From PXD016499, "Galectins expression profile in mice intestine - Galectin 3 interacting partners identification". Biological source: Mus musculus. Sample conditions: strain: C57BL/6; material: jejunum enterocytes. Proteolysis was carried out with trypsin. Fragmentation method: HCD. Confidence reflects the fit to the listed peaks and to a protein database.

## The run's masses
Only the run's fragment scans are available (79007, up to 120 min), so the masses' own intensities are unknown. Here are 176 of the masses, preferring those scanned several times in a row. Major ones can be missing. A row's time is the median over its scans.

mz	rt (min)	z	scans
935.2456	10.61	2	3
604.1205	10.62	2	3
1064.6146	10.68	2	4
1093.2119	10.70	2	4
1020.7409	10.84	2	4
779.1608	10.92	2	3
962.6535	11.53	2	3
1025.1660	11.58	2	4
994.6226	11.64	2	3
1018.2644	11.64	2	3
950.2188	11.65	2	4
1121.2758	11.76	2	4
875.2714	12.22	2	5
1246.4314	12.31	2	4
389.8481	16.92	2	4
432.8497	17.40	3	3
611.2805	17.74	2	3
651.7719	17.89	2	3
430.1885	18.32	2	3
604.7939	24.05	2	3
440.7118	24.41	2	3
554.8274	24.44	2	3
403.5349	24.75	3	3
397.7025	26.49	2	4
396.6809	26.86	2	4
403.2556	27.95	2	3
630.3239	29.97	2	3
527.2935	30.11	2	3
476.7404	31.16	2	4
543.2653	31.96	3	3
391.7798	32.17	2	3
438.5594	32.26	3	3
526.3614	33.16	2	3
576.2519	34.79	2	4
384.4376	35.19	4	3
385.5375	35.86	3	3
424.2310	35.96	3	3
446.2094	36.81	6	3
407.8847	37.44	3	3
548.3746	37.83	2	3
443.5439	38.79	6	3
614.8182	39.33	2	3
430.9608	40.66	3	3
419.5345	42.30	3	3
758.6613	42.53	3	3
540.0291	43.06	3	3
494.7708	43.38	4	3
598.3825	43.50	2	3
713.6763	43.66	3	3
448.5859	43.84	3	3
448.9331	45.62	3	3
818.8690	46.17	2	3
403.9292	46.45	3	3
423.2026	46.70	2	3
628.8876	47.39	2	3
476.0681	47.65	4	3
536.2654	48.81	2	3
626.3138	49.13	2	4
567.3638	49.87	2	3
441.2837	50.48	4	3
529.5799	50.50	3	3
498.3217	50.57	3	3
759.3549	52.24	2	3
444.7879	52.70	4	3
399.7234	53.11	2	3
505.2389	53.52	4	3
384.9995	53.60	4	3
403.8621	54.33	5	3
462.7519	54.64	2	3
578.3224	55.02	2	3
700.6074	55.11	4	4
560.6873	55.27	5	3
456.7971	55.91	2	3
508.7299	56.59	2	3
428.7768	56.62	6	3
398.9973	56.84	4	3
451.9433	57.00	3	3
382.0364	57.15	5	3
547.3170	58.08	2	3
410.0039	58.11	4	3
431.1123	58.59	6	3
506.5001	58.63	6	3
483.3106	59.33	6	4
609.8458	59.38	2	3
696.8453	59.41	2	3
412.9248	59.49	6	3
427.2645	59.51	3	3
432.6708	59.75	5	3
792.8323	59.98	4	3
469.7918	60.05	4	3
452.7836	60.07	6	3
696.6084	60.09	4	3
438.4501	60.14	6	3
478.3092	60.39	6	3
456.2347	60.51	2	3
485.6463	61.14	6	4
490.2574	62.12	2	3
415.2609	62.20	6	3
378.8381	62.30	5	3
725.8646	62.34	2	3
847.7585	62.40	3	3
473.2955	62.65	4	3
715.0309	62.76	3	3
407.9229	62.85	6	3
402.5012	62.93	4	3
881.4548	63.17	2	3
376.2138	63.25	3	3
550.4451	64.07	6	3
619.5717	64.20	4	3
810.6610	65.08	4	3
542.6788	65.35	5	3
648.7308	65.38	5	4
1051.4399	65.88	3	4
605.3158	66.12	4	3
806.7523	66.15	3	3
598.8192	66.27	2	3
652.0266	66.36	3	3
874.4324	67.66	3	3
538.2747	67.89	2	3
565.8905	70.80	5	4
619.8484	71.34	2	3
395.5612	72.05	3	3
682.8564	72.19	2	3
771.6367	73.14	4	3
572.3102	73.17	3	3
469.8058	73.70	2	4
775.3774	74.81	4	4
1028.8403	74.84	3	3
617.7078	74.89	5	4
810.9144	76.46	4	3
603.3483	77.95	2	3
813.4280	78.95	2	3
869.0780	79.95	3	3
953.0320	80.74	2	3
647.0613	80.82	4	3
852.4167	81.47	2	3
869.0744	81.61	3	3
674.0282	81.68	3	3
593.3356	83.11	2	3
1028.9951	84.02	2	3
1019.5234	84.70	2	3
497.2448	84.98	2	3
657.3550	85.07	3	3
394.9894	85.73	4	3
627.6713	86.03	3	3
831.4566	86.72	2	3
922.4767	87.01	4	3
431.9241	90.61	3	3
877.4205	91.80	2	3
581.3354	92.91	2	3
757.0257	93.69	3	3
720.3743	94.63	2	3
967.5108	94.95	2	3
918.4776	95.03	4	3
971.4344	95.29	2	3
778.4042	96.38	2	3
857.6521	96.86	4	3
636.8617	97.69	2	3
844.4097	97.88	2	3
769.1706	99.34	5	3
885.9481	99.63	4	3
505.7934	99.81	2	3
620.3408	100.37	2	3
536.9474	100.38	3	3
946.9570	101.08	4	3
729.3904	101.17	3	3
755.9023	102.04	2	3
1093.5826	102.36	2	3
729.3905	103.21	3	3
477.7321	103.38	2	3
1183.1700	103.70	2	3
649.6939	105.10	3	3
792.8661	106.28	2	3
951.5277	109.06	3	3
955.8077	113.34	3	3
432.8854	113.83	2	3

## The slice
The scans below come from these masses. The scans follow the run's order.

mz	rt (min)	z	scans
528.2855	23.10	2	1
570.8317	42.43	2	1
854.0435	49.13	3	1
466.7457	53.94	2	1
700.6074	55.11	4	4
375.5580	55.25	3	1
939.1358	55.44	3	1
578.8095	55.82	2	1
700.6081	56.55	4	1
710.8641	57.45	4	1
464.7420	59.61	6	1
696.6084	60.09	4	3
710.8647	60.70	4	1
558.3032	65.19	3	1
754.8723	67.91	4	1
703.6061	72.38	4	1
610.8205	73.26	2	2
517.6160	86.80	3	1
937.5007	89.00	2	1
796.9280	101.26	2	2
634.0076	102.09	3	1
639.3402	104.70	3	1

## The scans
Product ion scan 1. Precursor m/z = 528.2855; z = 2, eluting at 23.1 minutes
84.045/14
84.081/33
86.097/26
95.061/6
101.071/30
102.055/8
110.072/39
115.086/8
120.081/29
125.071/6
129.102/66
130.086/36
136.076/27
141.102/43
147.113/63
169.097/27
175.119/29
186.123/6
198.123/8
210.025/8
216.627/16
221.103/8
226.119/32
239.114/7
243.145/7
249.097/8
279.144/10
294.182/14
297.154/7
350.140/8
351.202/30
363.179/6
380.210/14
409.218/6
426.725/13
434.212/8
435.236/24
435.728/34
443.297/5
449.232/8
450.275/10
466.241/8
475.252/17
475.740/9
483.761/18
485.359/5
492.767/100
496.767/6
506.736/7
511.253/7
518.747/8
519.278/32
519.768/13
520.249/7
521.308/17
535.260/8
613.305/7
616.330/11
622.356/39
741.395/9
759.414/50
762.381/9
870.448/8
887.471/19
Explained peaks:
147.113,y1
294.182,y2
351.202,y3
450.275,y4
521.308,y5
622.356,y6
759.414,y7
380.210,y7^2+
887.471,y8
492.767,y9^2+
169.097,b2
297.154,b3
434.212,b4
535.260,b5
762.381,b8
129.102,y1-H2O
130.086,y1-NH3
741.395,y7-H2O
870.448,y8-NH3
435.236,y8-H2O^2+
435.728,y8-NH3^2+
483.761,y9-H2O^2+
279.144,b3-H2O
141.102,a2
519.278,precursor-H2O^2+
519.768,precursor-NH3^2+
198.123,int. PQ-CO
221.103,int. HT-H2O
226.119,int. PQ
239.114,int. HT
363.179,int. PQH
409.218,int. HTAV
84.045,Imm-Q-NH3
84.081,Imm-K-NH3
101.071,Imm-Q
110.072,Imm-H
120.081,Imm-F
Sequence: APQHTAVGFK (firm, 99%)

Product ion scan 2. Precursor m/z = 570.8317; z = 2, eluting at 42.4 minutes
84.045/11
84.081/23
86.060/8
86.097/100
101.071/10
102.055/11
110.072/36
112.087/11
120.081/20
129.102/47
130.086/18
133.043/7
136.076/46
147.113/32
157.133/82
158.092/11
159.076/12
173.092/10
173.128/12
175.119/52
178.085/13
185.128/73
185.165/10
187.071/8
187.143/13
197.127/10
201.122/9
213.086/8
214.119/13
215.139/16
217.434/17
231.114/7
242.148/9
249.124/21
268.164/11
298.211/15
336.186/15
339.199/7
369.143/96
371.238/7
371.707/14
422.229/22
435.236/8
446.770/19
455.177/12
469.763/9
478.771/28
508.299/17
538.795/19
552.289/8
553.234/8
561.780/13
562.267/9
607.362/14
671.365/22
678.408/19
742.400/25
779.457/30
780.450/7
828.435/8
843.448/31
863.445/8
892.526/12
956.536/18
Explained peaks:
175.119,y1
435.236,y3
671.365,y5
336.186,y5^2+
742.400,y6
371.707,y6^2+
843.448,y7
422.229,y7^2+
956.536,y8
478.771,y8^2+
185.128,b2
298.211,b3
158.092,y1-NH3
371.238,y3-CH4SO
508.299,y4-CH4SO
678.408,y6-CH4SO
779.457,y7-CH4SO
446.770,y8-CH4SO^2+
469.763,y8-H2O^2+
157.133,a2
173.092,int. TA
187.143,int. LT-CO
197.127,int. LT-H2O
215.139,int. LT
86.097,Imm-L/I
110.072,Imm-H
112.087,Imm-R-NH3
Sequence: AILTAVHM(+15.99)IR (firm, 98%)

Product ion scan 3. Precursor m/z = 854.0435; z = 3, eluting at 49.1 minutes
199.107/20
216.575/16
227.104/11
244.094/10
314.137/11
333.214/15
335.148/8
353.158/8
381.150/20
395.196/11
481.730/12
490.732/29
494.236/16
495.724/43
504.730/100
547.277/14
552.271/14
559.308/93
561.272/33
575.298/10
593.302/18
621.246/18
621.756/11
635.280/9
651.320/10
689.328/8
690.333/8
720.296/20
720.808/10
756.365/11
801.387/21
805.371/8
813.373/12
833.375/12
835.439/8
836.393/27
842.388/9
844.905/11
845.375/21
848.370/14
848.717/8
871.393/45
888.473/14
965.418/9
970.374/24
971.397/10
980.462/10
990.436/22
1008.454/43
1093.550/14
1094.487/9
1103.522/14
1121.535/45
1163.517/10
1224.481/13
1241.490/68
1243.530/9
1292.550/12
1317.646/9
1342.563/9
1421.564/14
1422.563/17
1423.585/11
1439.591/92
Explained peaks:
970.374,y8
1241.490,y11
621.246,y11^2+
1439.591,y13
720.296,y13^2+
845.375,y15^2+
244.094,b3
381.150,b4
494.236,b5
593.302,b6
756.365,b7
871.393,b8
1008.454,b9
504.730,b9^2+
1121.535,b10
561.272,b10^2+
1421.564,y13-H2O
1422.563,y13-NH3
575.298,b6-H2O
990.436,b9-H2O
495.724,b9-H2O^2+
1103.522,b10-H2O
552.271,b10-H2O^2+
651.320,b12-H2O^2+
353.158,a4
980.462,a9
848.370,precursor-NH3^3+
199.107,int. PT
635.280,int. PSSPHE
Sequence: EGGHIVYDHLPTPSSPHESENEE (firm, 99%)

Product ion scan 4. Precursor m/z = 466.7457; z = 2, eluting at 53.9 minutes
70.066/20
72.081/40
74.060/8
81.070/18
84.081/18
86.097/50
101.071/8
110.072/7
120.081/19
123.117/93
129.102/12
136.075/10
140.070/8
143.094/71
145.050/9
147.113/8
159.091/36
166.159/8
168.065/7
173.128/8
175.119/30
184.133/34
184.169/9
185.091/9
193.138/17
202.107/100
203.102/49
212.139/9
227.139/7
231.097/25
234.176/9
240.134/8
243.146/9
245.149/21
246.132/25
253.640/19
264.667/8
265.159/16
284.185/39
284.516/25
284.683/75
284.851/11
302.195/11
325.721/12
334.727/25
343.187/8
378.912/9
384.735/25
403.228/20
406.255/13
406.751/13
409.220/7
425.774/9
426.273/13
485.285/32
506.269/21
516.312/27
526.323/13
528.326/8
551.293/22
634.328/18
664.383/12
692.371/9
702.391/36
Explained peaks:
175.119,y1
403.228,y3
516.312,y4
702.391,y5
231.097,b2
343.187,y5-NH3^2+
74.060,a1
203.102,a2
72.081,Imm-V
86.097,Imm-L/I
159.091,Imm-W
Sequence: TEWLVER (firm, 98%)

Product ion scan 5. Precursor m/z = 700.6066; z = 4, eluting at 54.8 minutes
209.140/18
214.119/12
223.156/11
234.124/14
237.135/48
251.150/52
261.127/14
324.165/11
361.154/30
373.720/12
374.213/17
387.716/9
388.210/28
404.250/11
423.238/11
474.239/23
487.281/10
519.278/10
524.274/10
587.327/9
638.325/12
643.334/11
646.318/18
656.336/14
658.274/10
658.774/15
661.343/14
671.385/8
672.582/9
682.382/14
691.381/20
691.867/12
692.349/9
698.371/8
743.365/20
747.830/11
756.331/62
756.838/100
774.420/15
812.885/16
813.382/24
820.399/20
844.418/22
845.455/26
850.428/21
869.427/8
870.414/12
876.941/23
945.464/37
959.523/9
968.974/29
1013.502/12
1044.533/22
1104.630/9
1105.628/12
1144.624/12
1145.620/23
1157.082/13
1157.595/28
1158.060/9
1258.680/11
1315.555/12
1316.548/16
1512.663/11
Explained peaks:
404.250,y4
519.278,y5
656.336,y6
743.365,y7
844.418,y8
945.464,y9
1044.533,y10
1258.680,y12
698.371,y13^2+
820.399,y15^2+
876.941,y16^2+
1013.502,y18^2+
1157.082,y21^2+
850.428,y23^3+
251.150,b2
388.210,b3
487.281,b4
661.343,b6
774.420,b7
387.716,b7^2+
845.455,b8
423.238,b8^2+
524.274,b9^2+
638.325,b11^2+
968.974,y17-H2O^2+
643.334,b6-H2O
223.156,a2
209.140,int. HV-CO
237.135,int. HV
324.165,int. HVS
474.239,int. SLAW(+15.99)
Sequence: LHHVSSLAW(+15.99)LDEHTLVTTSHDASVK (good, 90%)

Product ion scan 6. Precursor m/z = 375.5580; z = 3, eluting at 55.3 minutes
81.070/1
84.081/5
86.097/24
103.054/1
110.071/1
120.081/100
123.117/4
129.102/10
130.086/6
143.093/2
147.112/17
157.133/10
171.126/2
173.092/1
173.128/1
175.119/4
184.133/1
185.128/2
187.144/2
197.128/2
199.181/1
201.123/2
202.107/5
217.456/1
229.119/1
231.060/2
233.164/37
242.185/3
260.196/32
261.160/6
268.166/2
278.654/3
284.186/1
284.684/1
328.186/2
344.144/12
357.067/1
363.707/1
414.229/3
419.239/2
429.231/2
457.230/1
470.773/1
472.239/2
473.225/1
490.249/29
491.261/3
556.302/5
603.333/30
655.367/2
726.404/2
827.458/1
Relative to scan 2, the neutral mass is about 16.00 Da lighter. Shared peaks include scan 2's b2 and y1. Shifted by that mass, divided by the ion's charge: that scan's y3 to 419.239, y5 to 655.367, y5^2+ to 328.186, y6 to 726.404, y6^2+ to 363.707.
Explained peaks:
175.119,y1
419.239,y3
556.302,y4
278.654,y4^2+
655.367,y5
328.186,y5^2+
726.404,y6
363.707,y6^2+
827.458,y7
414.229,y7^2+
470.773,y8^2+
185.128,b2
157.133,a2
86.097,Imm-L/I
110.071,Imm-H
Sequence: AILTAVHMIR (firm, 99%)

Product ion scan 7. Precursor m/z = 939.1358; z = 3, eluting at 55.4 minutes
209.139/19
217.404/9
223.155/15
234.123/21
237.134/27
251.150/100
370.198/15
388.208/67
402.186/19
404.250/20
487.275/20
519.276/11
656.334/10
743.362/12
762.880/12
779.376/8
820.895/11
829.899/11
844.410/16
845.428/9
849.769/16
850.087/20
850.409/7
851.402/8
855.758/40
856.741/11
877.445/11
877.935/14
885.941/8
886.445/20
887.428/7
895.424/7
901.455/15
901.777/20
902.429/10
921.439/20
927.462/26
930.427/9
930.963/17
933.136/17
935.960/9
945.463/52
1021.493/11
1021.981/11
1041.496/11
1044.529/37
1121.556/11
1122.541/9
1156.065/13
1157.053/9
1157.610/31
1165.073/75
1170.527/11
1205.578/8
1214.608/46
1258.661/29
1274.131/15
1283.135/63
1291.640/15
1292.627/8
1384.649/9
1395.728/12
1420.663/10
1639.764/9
Relative to scan 5, the neutral mass is about 15.99 Da heavier. Recurring here: scan 5's y4, y5, y6, y7, y8, y9, y10 and y12. Shifted by that mass, divided by the ion's charge: scan 5's y18^2+ to 1021.493, y21^2+ to 1165.073, y23^3+ to 855.758.
Explained peaks:
404.250,y4
519.276,y5
656.334,y6
743.362,y7
844.410,y8
945.463,y9
1044.529,y10
1157.610,y11
1258.661,y12
1395.728,y13
762.880,y14^2+
1021.493,y18^2+
1121.556,y20^2+
1165.073,y21^2+
1214.608,y22^2+
1283.135,y23^2+
855.758,y23^3+
251.150,b2
388.208,b3
487.275,b4
1291.640,b11
1420.663,b12
779.376,b13^2+
829.899,b14^2+
886.445,b15^2+
935.960,b16^2+
927.462,y9-H2O
1156.065,y21-H2O^2+
1205.578,y22-H2O^2+
1274.131,y23-H2O^2+
370.198,b3-H2O
820.895,b14-H2O^2+
877.445,b15-H2O^2+
223.155,a2
933.136,precursor-H2O^3+
209.139,int. HV-CO
237.134,int. HV
Sequence: LHHVSSLAW(+31.99)LDEHTLVTTSHDASVK (fair, 70%)

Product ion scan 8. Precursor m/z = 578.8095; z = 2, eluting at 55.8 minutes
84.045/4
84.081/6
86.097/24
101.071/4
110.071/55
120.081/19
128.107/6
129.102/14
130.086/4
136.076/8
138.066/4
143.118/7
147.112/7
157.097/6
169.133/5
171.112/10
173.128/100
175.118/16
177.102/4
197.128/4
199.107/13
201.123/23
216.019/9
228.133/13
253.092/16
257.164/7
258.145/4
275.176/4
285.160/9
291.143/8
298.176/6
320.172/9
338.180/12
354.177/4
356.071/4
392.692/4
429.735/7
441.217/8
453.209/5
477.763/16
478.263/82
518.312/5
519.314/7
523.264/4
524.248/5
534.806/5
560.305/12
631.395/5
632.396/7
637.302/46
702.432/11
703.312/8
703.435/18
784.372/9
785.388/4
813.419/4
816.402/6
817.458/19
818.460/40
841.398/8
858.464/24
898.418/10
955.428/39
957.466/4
Explained peaks:
175.118,y1
441.217,y3
703.312,y5
816.402,y6
157.097,b2
228.133,b3
129.102,a2
84.045,Imm-E-H2O
86.097,Imm-L/I
110.071,Imm-H
120.081,Imm-F
Sequence: GVALIFN(+0.98)HER (tentative, 50%)

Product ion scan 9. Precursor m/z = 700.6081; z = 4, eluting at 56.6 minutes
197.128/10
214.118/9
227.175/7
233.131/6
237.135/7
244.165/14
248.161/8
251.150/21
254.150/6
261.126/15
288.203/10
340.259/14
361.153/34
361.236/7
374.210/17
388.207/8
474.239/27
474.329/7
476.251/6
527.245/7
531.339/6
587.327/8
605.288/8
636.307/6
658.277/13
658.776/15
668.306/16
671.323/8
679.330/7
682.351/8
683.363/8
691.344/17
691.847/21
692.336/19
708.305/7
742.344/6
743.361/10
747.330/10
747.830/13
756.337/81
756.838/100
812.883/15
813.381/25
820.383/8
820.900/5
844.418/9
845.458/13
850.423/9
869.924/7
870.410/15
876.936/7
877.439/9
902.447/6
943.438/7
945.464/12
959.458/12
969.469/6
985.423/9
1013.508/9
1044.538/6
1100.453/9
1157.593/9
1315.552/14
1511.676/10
Explained peaks:
743.361,y7
844.418,y8
945.464,y9
1044.538,y10
876.936,y16^2+
1013.508,y18^2+
850.423,y23^3+
251.150,b2
388.207,b3
845.458,b8
969.469,y17-NH3^2+
812.883,b14-H2O^2+
813.381,b14-H2O^2+ isotope
877.439,y16^2+ isotope
Sequence: LHHVSSLAW(+15.99)LDEHTLVTTSHDASVK (tentative, 40%)

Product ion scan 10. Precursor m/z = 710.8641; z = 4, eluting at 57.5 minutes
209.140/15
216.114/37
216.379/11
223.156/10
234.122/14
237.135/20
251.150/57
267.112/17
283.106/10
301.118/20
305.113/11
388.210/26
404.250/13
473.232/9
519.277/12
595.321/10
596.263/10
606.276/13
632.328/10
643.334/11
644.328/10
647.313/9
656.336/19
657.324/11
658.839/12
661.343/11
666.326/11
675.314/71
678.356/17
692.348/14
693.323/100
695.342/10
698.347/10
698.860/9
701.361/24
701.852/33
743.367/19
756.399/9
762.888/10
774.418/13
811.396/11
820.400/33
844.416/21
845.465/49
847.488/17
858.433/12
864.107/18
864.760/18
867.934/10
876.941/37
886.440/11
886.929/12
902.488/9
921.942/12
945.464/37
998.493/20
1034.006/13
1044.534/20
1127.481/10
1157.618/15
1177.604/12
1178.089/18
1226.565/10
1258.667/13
Explained peaks: nothing assigned
Sequence: unknown

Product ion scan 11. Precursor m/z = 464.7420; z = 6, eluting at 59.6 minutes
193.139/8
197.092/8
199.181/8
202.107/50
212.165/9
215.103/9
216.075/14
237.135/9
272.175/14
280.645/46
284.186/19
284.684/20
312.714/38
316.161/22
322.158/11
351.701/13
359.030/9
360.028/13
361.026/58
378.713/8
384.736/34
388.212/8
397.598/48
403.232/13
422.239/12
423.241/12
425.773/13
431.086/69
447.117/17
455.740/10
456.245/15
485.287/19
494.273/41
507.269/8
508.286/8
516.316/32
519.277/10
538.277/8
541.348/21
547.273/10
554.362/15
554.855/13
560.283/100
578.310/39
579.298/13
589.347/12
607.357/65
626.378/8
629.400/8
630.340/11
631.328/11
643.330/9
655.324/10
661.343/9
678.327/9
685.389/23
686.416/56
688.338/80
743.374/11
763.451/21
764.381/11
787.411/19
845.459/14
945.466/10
Compared with scan 5, the neutral mass is about 15.99 Da lighter. Shared peaks include that scan's b3, b6, b8, b8^2+, y5, y7 and y9. Shifted by that mass, divided by the ion's charge: that scan's b11^2+ to 630.340.
Explained peaks:
519.277,y5
743.374,y7
945.466,y9
547.273,y15^3+
388.212,b3
661.343,b6
845.459,b8
423.241,b8^2+
630.340,b11^2+
643.330,b6-H2O
378.713,b7-H2O^2+
507.269,b9-H2O^2+
Sequence: LHHVSSLAWLDEHTLVTTSHDASVK (good, 90%)

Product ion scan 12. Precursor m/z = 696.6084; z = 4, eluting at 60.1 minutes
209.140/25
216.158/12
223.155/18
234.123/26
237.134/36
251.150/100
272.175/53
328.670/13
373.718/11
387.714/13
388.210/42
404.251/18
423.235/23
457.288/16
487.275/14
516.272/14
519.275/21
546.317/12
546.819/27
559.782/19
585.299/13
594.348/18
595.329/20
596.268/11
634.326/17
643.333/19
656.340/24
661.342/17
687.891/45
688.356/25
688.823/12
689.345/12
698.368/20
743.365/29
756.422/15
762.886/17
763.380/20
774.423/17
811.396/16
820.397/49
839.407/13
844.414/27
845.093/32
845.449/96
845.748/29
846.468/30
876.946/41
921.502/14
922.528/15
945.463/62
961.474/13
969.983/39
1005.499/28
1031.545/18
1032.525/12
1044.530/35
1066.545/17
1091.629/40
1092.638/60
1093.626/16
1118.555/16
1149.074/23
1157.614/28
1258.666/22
Same neutral mass as scan 11, in a different charge state and at about the same time. The peaks in common include scan 11's b3, b6, b8, b8^2+, y5, y7 and y9.
Explained peaks:
404.251,y4
519.275,y5
656.340,y6
328.670,y6^2+
743.365,y7
844.414,y8
945.463,y9
1044.530,y10
1157.614,y11
1258.666,y12
698.368,y13^2+
762.886,y14^2+
820.397,y15^2+
876.946,y16^2+
969.983,y17^2+
1005.499,y18^2+
1149.074,y21^2+
845.093,y23^3+
251.150,b2
388.210,b3
487.275,b4
661.342,b6
774.423,b7
387.714,b7^2+
845.449,b8
423.235,b8^2+
1031.545,b9
516.272,b9^2+
763.380,b13^2+
811.396,y15-H2O^2+
961.474,y17-NH3^2+
643.333,b6-H2O
756.422,b7-H2O
223.155,a2
209.140,int. HV-CO
237.134,int. HV
Sequence: LHHVSSLAWLDEHTLVTTSHDASVK (firm, 99%)
Likely interfering peptide: WIGLDLVHGKPR (2+, m/z 695.90): y4 457.288, b5 585.299, y5 594.348, y10 1091.629

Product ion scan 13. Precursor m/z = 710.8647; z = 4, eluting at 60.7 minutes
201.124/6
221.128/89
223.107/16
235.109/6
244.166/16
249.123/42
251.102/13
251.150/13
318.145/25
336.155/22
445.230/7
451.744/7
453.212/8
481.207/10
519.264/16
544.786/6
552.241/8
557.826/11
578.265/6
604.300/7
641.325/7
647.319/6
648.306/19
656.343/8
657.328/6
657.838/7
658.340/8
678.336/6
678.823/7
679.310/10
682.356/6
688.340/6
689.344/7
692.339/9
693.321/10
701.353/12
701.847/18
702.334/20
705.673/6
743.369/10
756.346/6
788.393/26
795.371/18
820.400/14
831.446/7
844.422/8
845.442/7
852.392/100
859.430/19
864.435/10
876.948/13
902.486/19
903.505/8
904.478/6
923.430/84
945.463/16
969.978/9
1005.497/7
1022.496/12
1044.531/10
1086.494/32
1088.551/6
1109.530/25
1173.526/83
Explained peaks:
656.343,y6
743.369,y7
844.422,y8
945.463,y9
1044.531,y10
820.400,y15^2+
876.948,y16^2+
969.978,y17^2+
1005.497,y18^2+
251.150,b2
445.230,b3
831.446,b7
902.486,b8
451.744,b8^2+
1088.551,b9
544.786,b9^2+
Sequence: LHH(+57.02)VSSLAWLDEHTLVTTSHDASVK (speculative, 35%)

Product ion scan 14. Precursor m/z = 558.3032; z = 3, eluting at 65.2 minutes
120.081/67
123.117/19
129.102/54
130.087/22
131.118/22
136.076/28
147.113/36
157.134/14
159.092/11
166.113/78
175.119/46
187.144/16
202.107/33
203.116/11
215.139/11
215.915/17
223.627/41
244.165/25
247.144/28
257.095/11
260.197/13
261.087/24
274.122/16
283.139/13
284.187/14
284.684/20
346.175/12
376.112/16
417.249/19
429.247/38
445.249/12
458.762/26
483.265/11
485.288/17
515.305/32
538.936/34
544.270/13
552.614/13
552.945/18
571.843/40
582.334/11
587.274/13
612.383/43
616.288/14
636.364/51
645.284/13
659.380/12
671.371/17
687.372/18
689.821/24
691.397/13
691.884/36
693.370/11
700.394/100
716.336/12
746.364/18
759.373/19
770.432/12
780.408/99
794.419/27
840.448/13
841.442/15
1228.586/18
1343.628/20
Explained peaks:
175.119,y1
166.113,y2^2+
458.762,y8^2+
515.305,y9^2+
571.843,y10^2+
636.364,y11^2+
700.394,y12^2+
780.408,y13^2+
274.122,b2
691.884,y12-NH3^2+
120.081,Imm-F
Sequence: IC(+57.02)QELIAAAQPFRR (firm, 99%)

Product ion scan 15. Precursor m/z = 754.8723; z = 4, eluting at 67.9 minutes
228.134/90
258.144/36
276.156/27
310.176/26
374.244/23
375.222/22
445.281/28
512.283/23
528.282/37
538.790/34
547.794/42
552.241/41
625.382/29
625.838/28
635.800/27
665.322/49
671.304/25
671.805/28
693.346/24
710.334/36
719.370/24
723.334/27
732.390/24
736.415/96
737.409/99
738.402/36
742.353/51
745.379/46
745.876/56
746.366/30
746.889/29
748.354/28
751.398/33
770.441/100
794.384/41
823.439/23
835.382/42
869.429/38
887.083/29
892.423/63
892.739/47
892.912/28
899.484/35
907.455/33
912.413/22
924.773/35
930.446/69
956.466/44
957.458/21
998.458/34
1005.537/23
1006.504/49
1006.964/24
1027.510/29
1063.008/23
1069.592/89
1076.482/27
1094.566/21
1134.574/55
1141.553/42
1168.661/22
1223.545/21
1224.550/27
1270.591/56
Explained peaks:
276.156,y2
375.222,y3
732.390,y6
869.429,y7
956.466,y8
1027.510,y9
1141.553,y10
1270.591,y11
635.800,y11^2+
742.353,y13^2+
835.382,y15^2+
892.423,y16^2+
671.304,y18^3+
1063.008,y19^2+
892.739,y24^3+
930.446,y25^3+
228.134,b3
1005.537,b10
1134.574,b11
957.458,b27^3+
258.144,y2-H2O
Sequence: AGVLADDHLIEVNGENVENASHEEVVEK (good, 90%)

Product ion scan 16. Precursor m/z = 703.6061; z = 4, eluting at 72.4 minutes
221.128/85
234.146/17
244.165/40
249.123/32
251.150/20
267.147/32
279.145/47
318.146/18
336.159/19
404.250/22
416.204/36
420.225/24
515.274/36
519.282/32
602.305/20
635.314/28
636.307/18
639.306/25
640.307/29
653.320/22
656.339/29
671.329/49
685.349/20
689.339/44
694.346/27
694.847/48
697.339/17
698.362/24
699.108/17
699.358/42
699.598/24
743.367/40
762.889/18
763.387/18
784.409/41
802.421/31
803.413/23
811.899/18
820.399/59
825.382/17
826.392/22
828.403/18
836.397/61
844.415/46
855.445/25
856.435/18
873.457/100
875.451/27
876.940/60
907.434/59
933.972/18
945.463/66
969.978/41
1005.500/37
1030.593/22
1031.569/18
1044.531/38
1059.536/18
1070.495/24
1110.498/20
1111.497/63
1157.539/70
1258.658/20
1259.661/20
Compared with scan 11, this peptide measures about 27.99 Da heavier. The peaks in common include scan 11's y5, y7 and y9. Shifted by that mass: scan 11's b3 to 416.204, b6 to 689.339, b8 to 873.457.
Explained peaks:
404.250,y4
519.282,y5
656.339,y6
743.367,y7
844.415,y8
945.463,y9
1044.531,y10
1258.658,y12
420.225,y12^3+
698.362,y13^2+
762.889,y14^2+
820.399,y15^2+
876.940,y16^2+
969.978,y17^2+
1005.500,y18^2+
279.145,b2
416.204,b3
515.274,b4
602.305,b5
689.339,b6
802.421,b7
873.457,b8
1059.536,b9
933.972,b16^2+
639.306,y6-NH3
671.329,b6-H2O
784.409,b7-H2O
855.445,b8-H2O
251.150,a2
699.108,precursor-H2O^4+
699.358,precursor-H2O^4+ isotope
763.387,y14^2+ isotope
1259.661,y12 isotope
Sequence: (+27.99)-LHHVSSLAWLDEHTLVTTSHDASVK (good, 90%)

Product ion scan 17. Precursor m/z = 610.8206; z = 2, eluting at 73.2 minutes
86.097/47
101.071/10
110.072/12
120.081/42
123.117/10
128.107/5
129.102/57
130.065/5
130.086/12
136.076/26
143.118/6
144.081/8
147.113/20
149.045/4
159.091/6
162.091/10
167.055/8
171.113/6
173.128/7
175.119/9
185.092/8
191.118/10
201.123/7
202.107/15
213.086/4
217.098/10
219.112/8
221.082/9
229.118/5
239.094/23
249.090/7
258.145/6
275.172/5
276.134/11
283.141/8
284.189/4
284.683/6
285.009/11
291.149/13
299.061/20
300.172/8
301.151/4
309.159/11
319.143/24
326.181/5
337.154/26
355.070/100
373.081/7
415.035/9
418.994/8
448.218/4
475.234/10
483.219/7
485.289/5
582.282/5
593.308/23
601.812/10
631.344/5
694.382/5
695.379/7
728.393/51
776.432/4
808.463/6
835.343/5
Explained peaks: nothing assigned
Sequence: none found

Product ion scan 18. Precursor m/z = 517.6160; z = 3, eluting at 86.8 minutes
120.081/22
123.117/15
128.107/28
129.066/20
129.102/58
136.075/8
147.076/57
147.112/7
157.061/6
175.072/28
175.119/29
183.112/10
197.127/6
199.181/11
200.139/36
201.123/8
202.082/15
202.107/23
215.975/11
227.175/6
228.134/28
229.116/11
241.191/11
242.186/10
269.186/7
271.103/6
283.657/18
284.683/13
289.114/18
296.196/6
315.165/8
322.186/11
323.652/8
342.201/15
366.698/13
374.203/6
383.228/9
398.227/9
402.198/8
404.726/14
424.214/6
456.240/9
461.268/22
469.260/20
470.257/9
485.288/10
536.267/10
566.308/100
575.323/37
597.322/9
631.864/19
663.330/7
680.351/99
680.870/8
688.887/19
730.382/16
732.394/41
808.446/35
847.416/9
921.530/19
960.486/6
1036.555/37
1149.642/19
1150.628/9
Explained peaks:
175.119,y1
322.186,y2
469.260,y3
566.308,y4
283.657,y4^2+
680.351,y5
808.446,y6
404.726,y6^2+
921.530,y7
461.268,y7^2+
1036.555,y8
1149.642,y9
575.323,y9^2+
631.864,y10^2+
688.887,y11^2+
175.072,b2
289.114,b3
402.198,b4
663.330,y5-NH3
157.061,b2-H2O
271.103,b3-H2O
147.076,a2
374.203,a4
199.181,int. LL-CO
200.139,int. NL-CO
201.123,int. LD-CO
202.082,int. SN
227.175,int. LL
228.134,int. NL
229.116,int. LD
242.186,int. LK
315.165,int. SNL
342.201,int. LLD
120.081,Imm-F
Sequence: SSNLLDLKNPFFR (firm, 99%)

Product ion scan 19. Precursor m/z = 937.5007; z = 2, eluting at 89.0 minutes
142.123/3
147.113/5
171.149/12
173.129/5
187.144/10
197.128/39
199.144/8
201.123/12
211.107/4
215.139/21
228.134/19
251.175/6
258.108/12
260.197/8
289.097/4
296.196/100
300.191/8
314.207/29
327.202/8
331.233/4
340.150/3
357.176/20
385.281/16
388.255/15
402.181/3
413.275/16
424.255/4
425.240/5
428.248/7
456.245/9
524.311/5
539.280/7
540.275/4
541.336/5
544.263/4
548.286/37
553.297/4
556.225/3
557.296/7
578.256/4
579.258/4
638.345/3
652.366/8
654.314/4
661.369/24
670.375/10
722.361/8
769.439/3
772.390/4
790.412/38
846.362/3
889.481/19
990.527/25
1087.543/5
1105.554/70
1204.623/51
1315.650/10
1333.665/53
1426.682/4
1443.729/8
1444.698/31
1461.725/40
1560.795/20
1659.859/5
Explained peaks:
147.113,y1
260.197,y2
331.233,y3
388.255,y4
548.286,y5
661.369,y6
790.412,y7
889.481,y8
990.527,y9
1105.554,y10
1204.623,y11
1333.665,y12
1461.725,y13
1560.795,y14
1659.859,y15
215.139,b2
314.207,b3
413.275,b4
541.336,b5
670.375,b6
769.439,b7
1087.543,y10-H2O
1315.650,y12-H2O
1444.698,y13-NH3
722.361,y13-H2O^2+
197.128,b2-H2O
296.196,b3-H2O
524.311,b5-NH3
652.366,b6-H2O
187.144,a2
385.281,a4
171.149,int. VV-CO
173.129,int. TV-CO
199.144,int. VV
201.123,int. TV
228.134,int. VQ
258.108,int. QE
289.097,int. C(+57.02)GA
300.191,int. TVV
327.202,int. VVQ
357.176,int. VQE
402.181,int. IC(+57.02)GA
428.248,int. TVVQ
456.245,int. VVQE
Sequence: ITVVQEVDTVEIC(+57.02)GALK (firm, 99%)

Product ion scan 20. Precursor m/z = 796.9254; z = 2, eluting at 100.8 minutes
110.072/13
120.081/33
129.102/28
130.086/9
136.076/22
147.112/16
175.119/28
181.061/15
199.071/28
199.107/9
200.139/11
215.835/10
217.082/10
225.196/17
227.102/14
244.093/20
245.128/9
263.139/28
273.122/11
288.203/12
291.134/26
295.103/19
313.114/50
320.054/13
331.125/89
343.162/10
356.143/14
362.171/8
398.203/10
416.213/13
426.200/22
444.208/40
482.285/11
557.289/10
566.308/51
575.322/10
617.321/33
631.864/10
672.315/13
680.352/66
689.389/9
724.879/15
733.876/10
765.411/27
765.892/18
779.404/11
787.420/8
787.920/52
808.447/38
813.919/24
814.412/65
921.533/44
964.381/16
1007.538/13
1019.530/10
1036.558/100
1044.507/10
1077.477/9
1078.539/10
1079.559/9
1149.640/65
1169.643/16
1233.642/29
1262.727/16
Relative to scan 18, the neutral mass is about 42.01 Da heavier. The peaks in common include scan 18's y4, y5, y6, y7, y8, y9, y9^2+ and y10^2+. Shifted by that mass: that scan's b2 to 217.082, b3 to 331.125, b4 to 444.208.
Explained peaks:
175.119,y1
566.308,y4
680.352,y5
808.447,y6
921.533,y7
1036.558,y8
1149.640,y9
575.322,y9^2+
1262.727,y10
631.864,y10^2+
217.082,b2
331.125,b3
444.208,b4
557.289,b5
672.315,b6
1019.530,y8-NH3
199.071,b2-H2O
313.114,b3-H2O
426.200,b4-H2O
416.213,a4
787.920,precursor-H2O^2+
245.128,int. PF
120.081,Imm-F
Sequence: (+42.01)-SSNLLDLKNPFFR (good, 85%)

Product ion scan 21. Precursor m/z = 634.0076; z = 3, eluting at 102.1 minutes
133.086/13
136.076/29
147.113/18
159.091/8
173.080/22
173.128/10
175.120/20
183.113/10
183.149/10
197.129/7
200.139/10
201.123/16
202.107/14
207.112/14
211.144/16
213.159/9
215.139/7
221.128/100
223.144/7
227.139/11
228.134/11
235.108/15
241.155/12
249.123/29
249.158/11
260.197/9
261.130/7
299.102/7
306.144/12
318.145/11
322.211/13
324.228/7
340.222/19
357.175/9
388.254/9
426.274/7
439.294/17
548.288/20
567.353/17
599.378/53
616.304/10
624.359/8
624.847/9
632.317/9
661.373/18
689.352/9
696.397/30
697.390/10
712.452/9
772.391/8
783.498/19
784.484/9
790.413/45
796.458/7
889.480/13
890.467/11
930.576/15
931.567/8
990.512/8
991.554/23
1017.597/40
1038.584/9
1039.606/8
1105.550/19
Compared with scan 19, the neutral mass is about 26.01 Da heavier. Shared peaks include scan 19's y2, y4, y5, y6, y7, y8, y9 and y10. Shifted by that mass: that scan's b2 to 241.155, b3 to 340.222, b4 to 439.294, b5 to 567.353, b6 to 696.397.
Explained peaks:
147.113,y1
260.197,y2
388.254,y4
548.288,y5
661.373,y6
790.413,y7
889.480,y8
990.512,y9
1105.550,y10
241.155,b2
340.222,b3
439.294,b4
567.353,b5
696.397,b6
772.391,y7-H2O
223.144,b2-H2O
322.211,b3-H2O
213.159,a2
357.175,int. VQE
Sequence: (+26.02)-ITVVQEVDTVEIC(+57.02)GALK (good, 85%)

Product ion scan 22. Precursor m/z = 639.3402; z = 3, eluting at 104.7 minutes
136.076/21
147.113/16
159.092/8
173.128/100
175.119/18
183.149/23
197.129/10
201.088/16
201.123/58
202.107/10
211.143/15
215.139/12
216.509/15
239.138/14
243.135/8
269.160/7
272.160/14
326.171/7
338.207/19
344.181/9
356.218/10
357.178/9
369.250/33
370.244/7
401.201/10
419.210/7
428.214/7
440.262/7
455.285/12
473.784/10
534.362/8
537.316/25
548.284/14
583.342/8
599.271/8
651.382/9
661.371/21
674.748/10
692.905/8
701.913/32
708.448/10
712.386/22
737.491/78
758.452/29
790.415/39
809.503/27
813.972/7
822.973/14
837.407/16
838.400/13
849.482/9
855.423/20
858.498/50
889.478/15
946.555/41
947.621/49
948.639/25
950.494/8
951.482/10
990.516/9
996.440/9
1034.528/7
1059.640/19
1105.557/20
Compared with scan 19, the neutral mass is about 42.01 Da heavier. Recurring here: that scan's y1, y5, y6, y7, y8, y9 and y10. Shifted by that mass: scan 19's b3 to 356.218, b4 to 455.285, b5 to 583.342, b6 to 712.386.
Explained peaks:
147.113,y1
548.284,y5
661.371,y6
790.415,y7
889.478,y8
990.516,y9
1105.557,y10
356.218,b3
455.285,b4
583.342,b5
712.386,b6
370.244,y4-H2O
239.138,b2-H2O
338.207,b3-H2O
Sequence: (+42.01)-ITVVQEVDTVEIC(+57.02)GALK (fair, 65%)

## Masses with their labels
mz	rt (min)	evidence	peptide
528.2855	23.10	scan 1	APQHTAVGFK
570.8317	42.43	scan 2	AILTAVHM(+15.99)IR
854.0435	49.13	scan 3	EGGHIVYDHLPTPSSPHESENEE
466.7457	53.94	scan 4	TEWLVER
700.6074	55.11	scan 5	LHHVSSLAW(+15.99)LDEHTLVTTSHDASVK
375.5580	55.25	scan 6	AILTAVHMIR
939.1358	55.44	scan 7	LHHVSSLAW(+31.99)LDEHTLVTTSHDASVK (uncertain)
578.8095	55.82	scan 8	GVALIFN(+0.98)HER (only a guess)
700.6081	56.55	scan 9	LHHVSSLAW(+15.99)LDEHTLVTTSHDASVK (only a guess)
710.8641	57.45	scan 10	unknown
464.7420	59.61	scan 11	LHHVSSLAWLDEHTLVTTSHDASVK
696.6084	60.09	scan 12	LHHVSSLAWLDEHTLVTTSHDASVK
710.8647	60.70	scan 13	LHH(+57.02)VSSLAWLDEHTLVTTSHDASVK (only a guess)
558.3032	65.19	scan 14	IC(+57.02)QELIAAAQPFRR
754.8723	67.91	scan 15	AGVLADDHLIEVNGENVENASHEEVVEK
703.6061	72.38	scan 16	(+27.99)-LHHVSSLAWLDEHTLVTTSHDASVK
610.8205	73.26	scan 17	unknown
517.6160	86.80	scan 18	SSNLLDLKNPFFR
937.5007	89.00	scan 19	ITVVQEVDTVEIC(+57.02)GALK
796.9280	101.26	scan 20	(+42.01)-SSNLLDLKNPFFR
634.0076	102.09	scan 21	(+26.02)-ITVVQEVDTVEIC(+57.02)GALK
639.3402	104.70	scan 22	(+42.01)-ITVVQEVDTVEIC(+57.02)GALK (uncertain)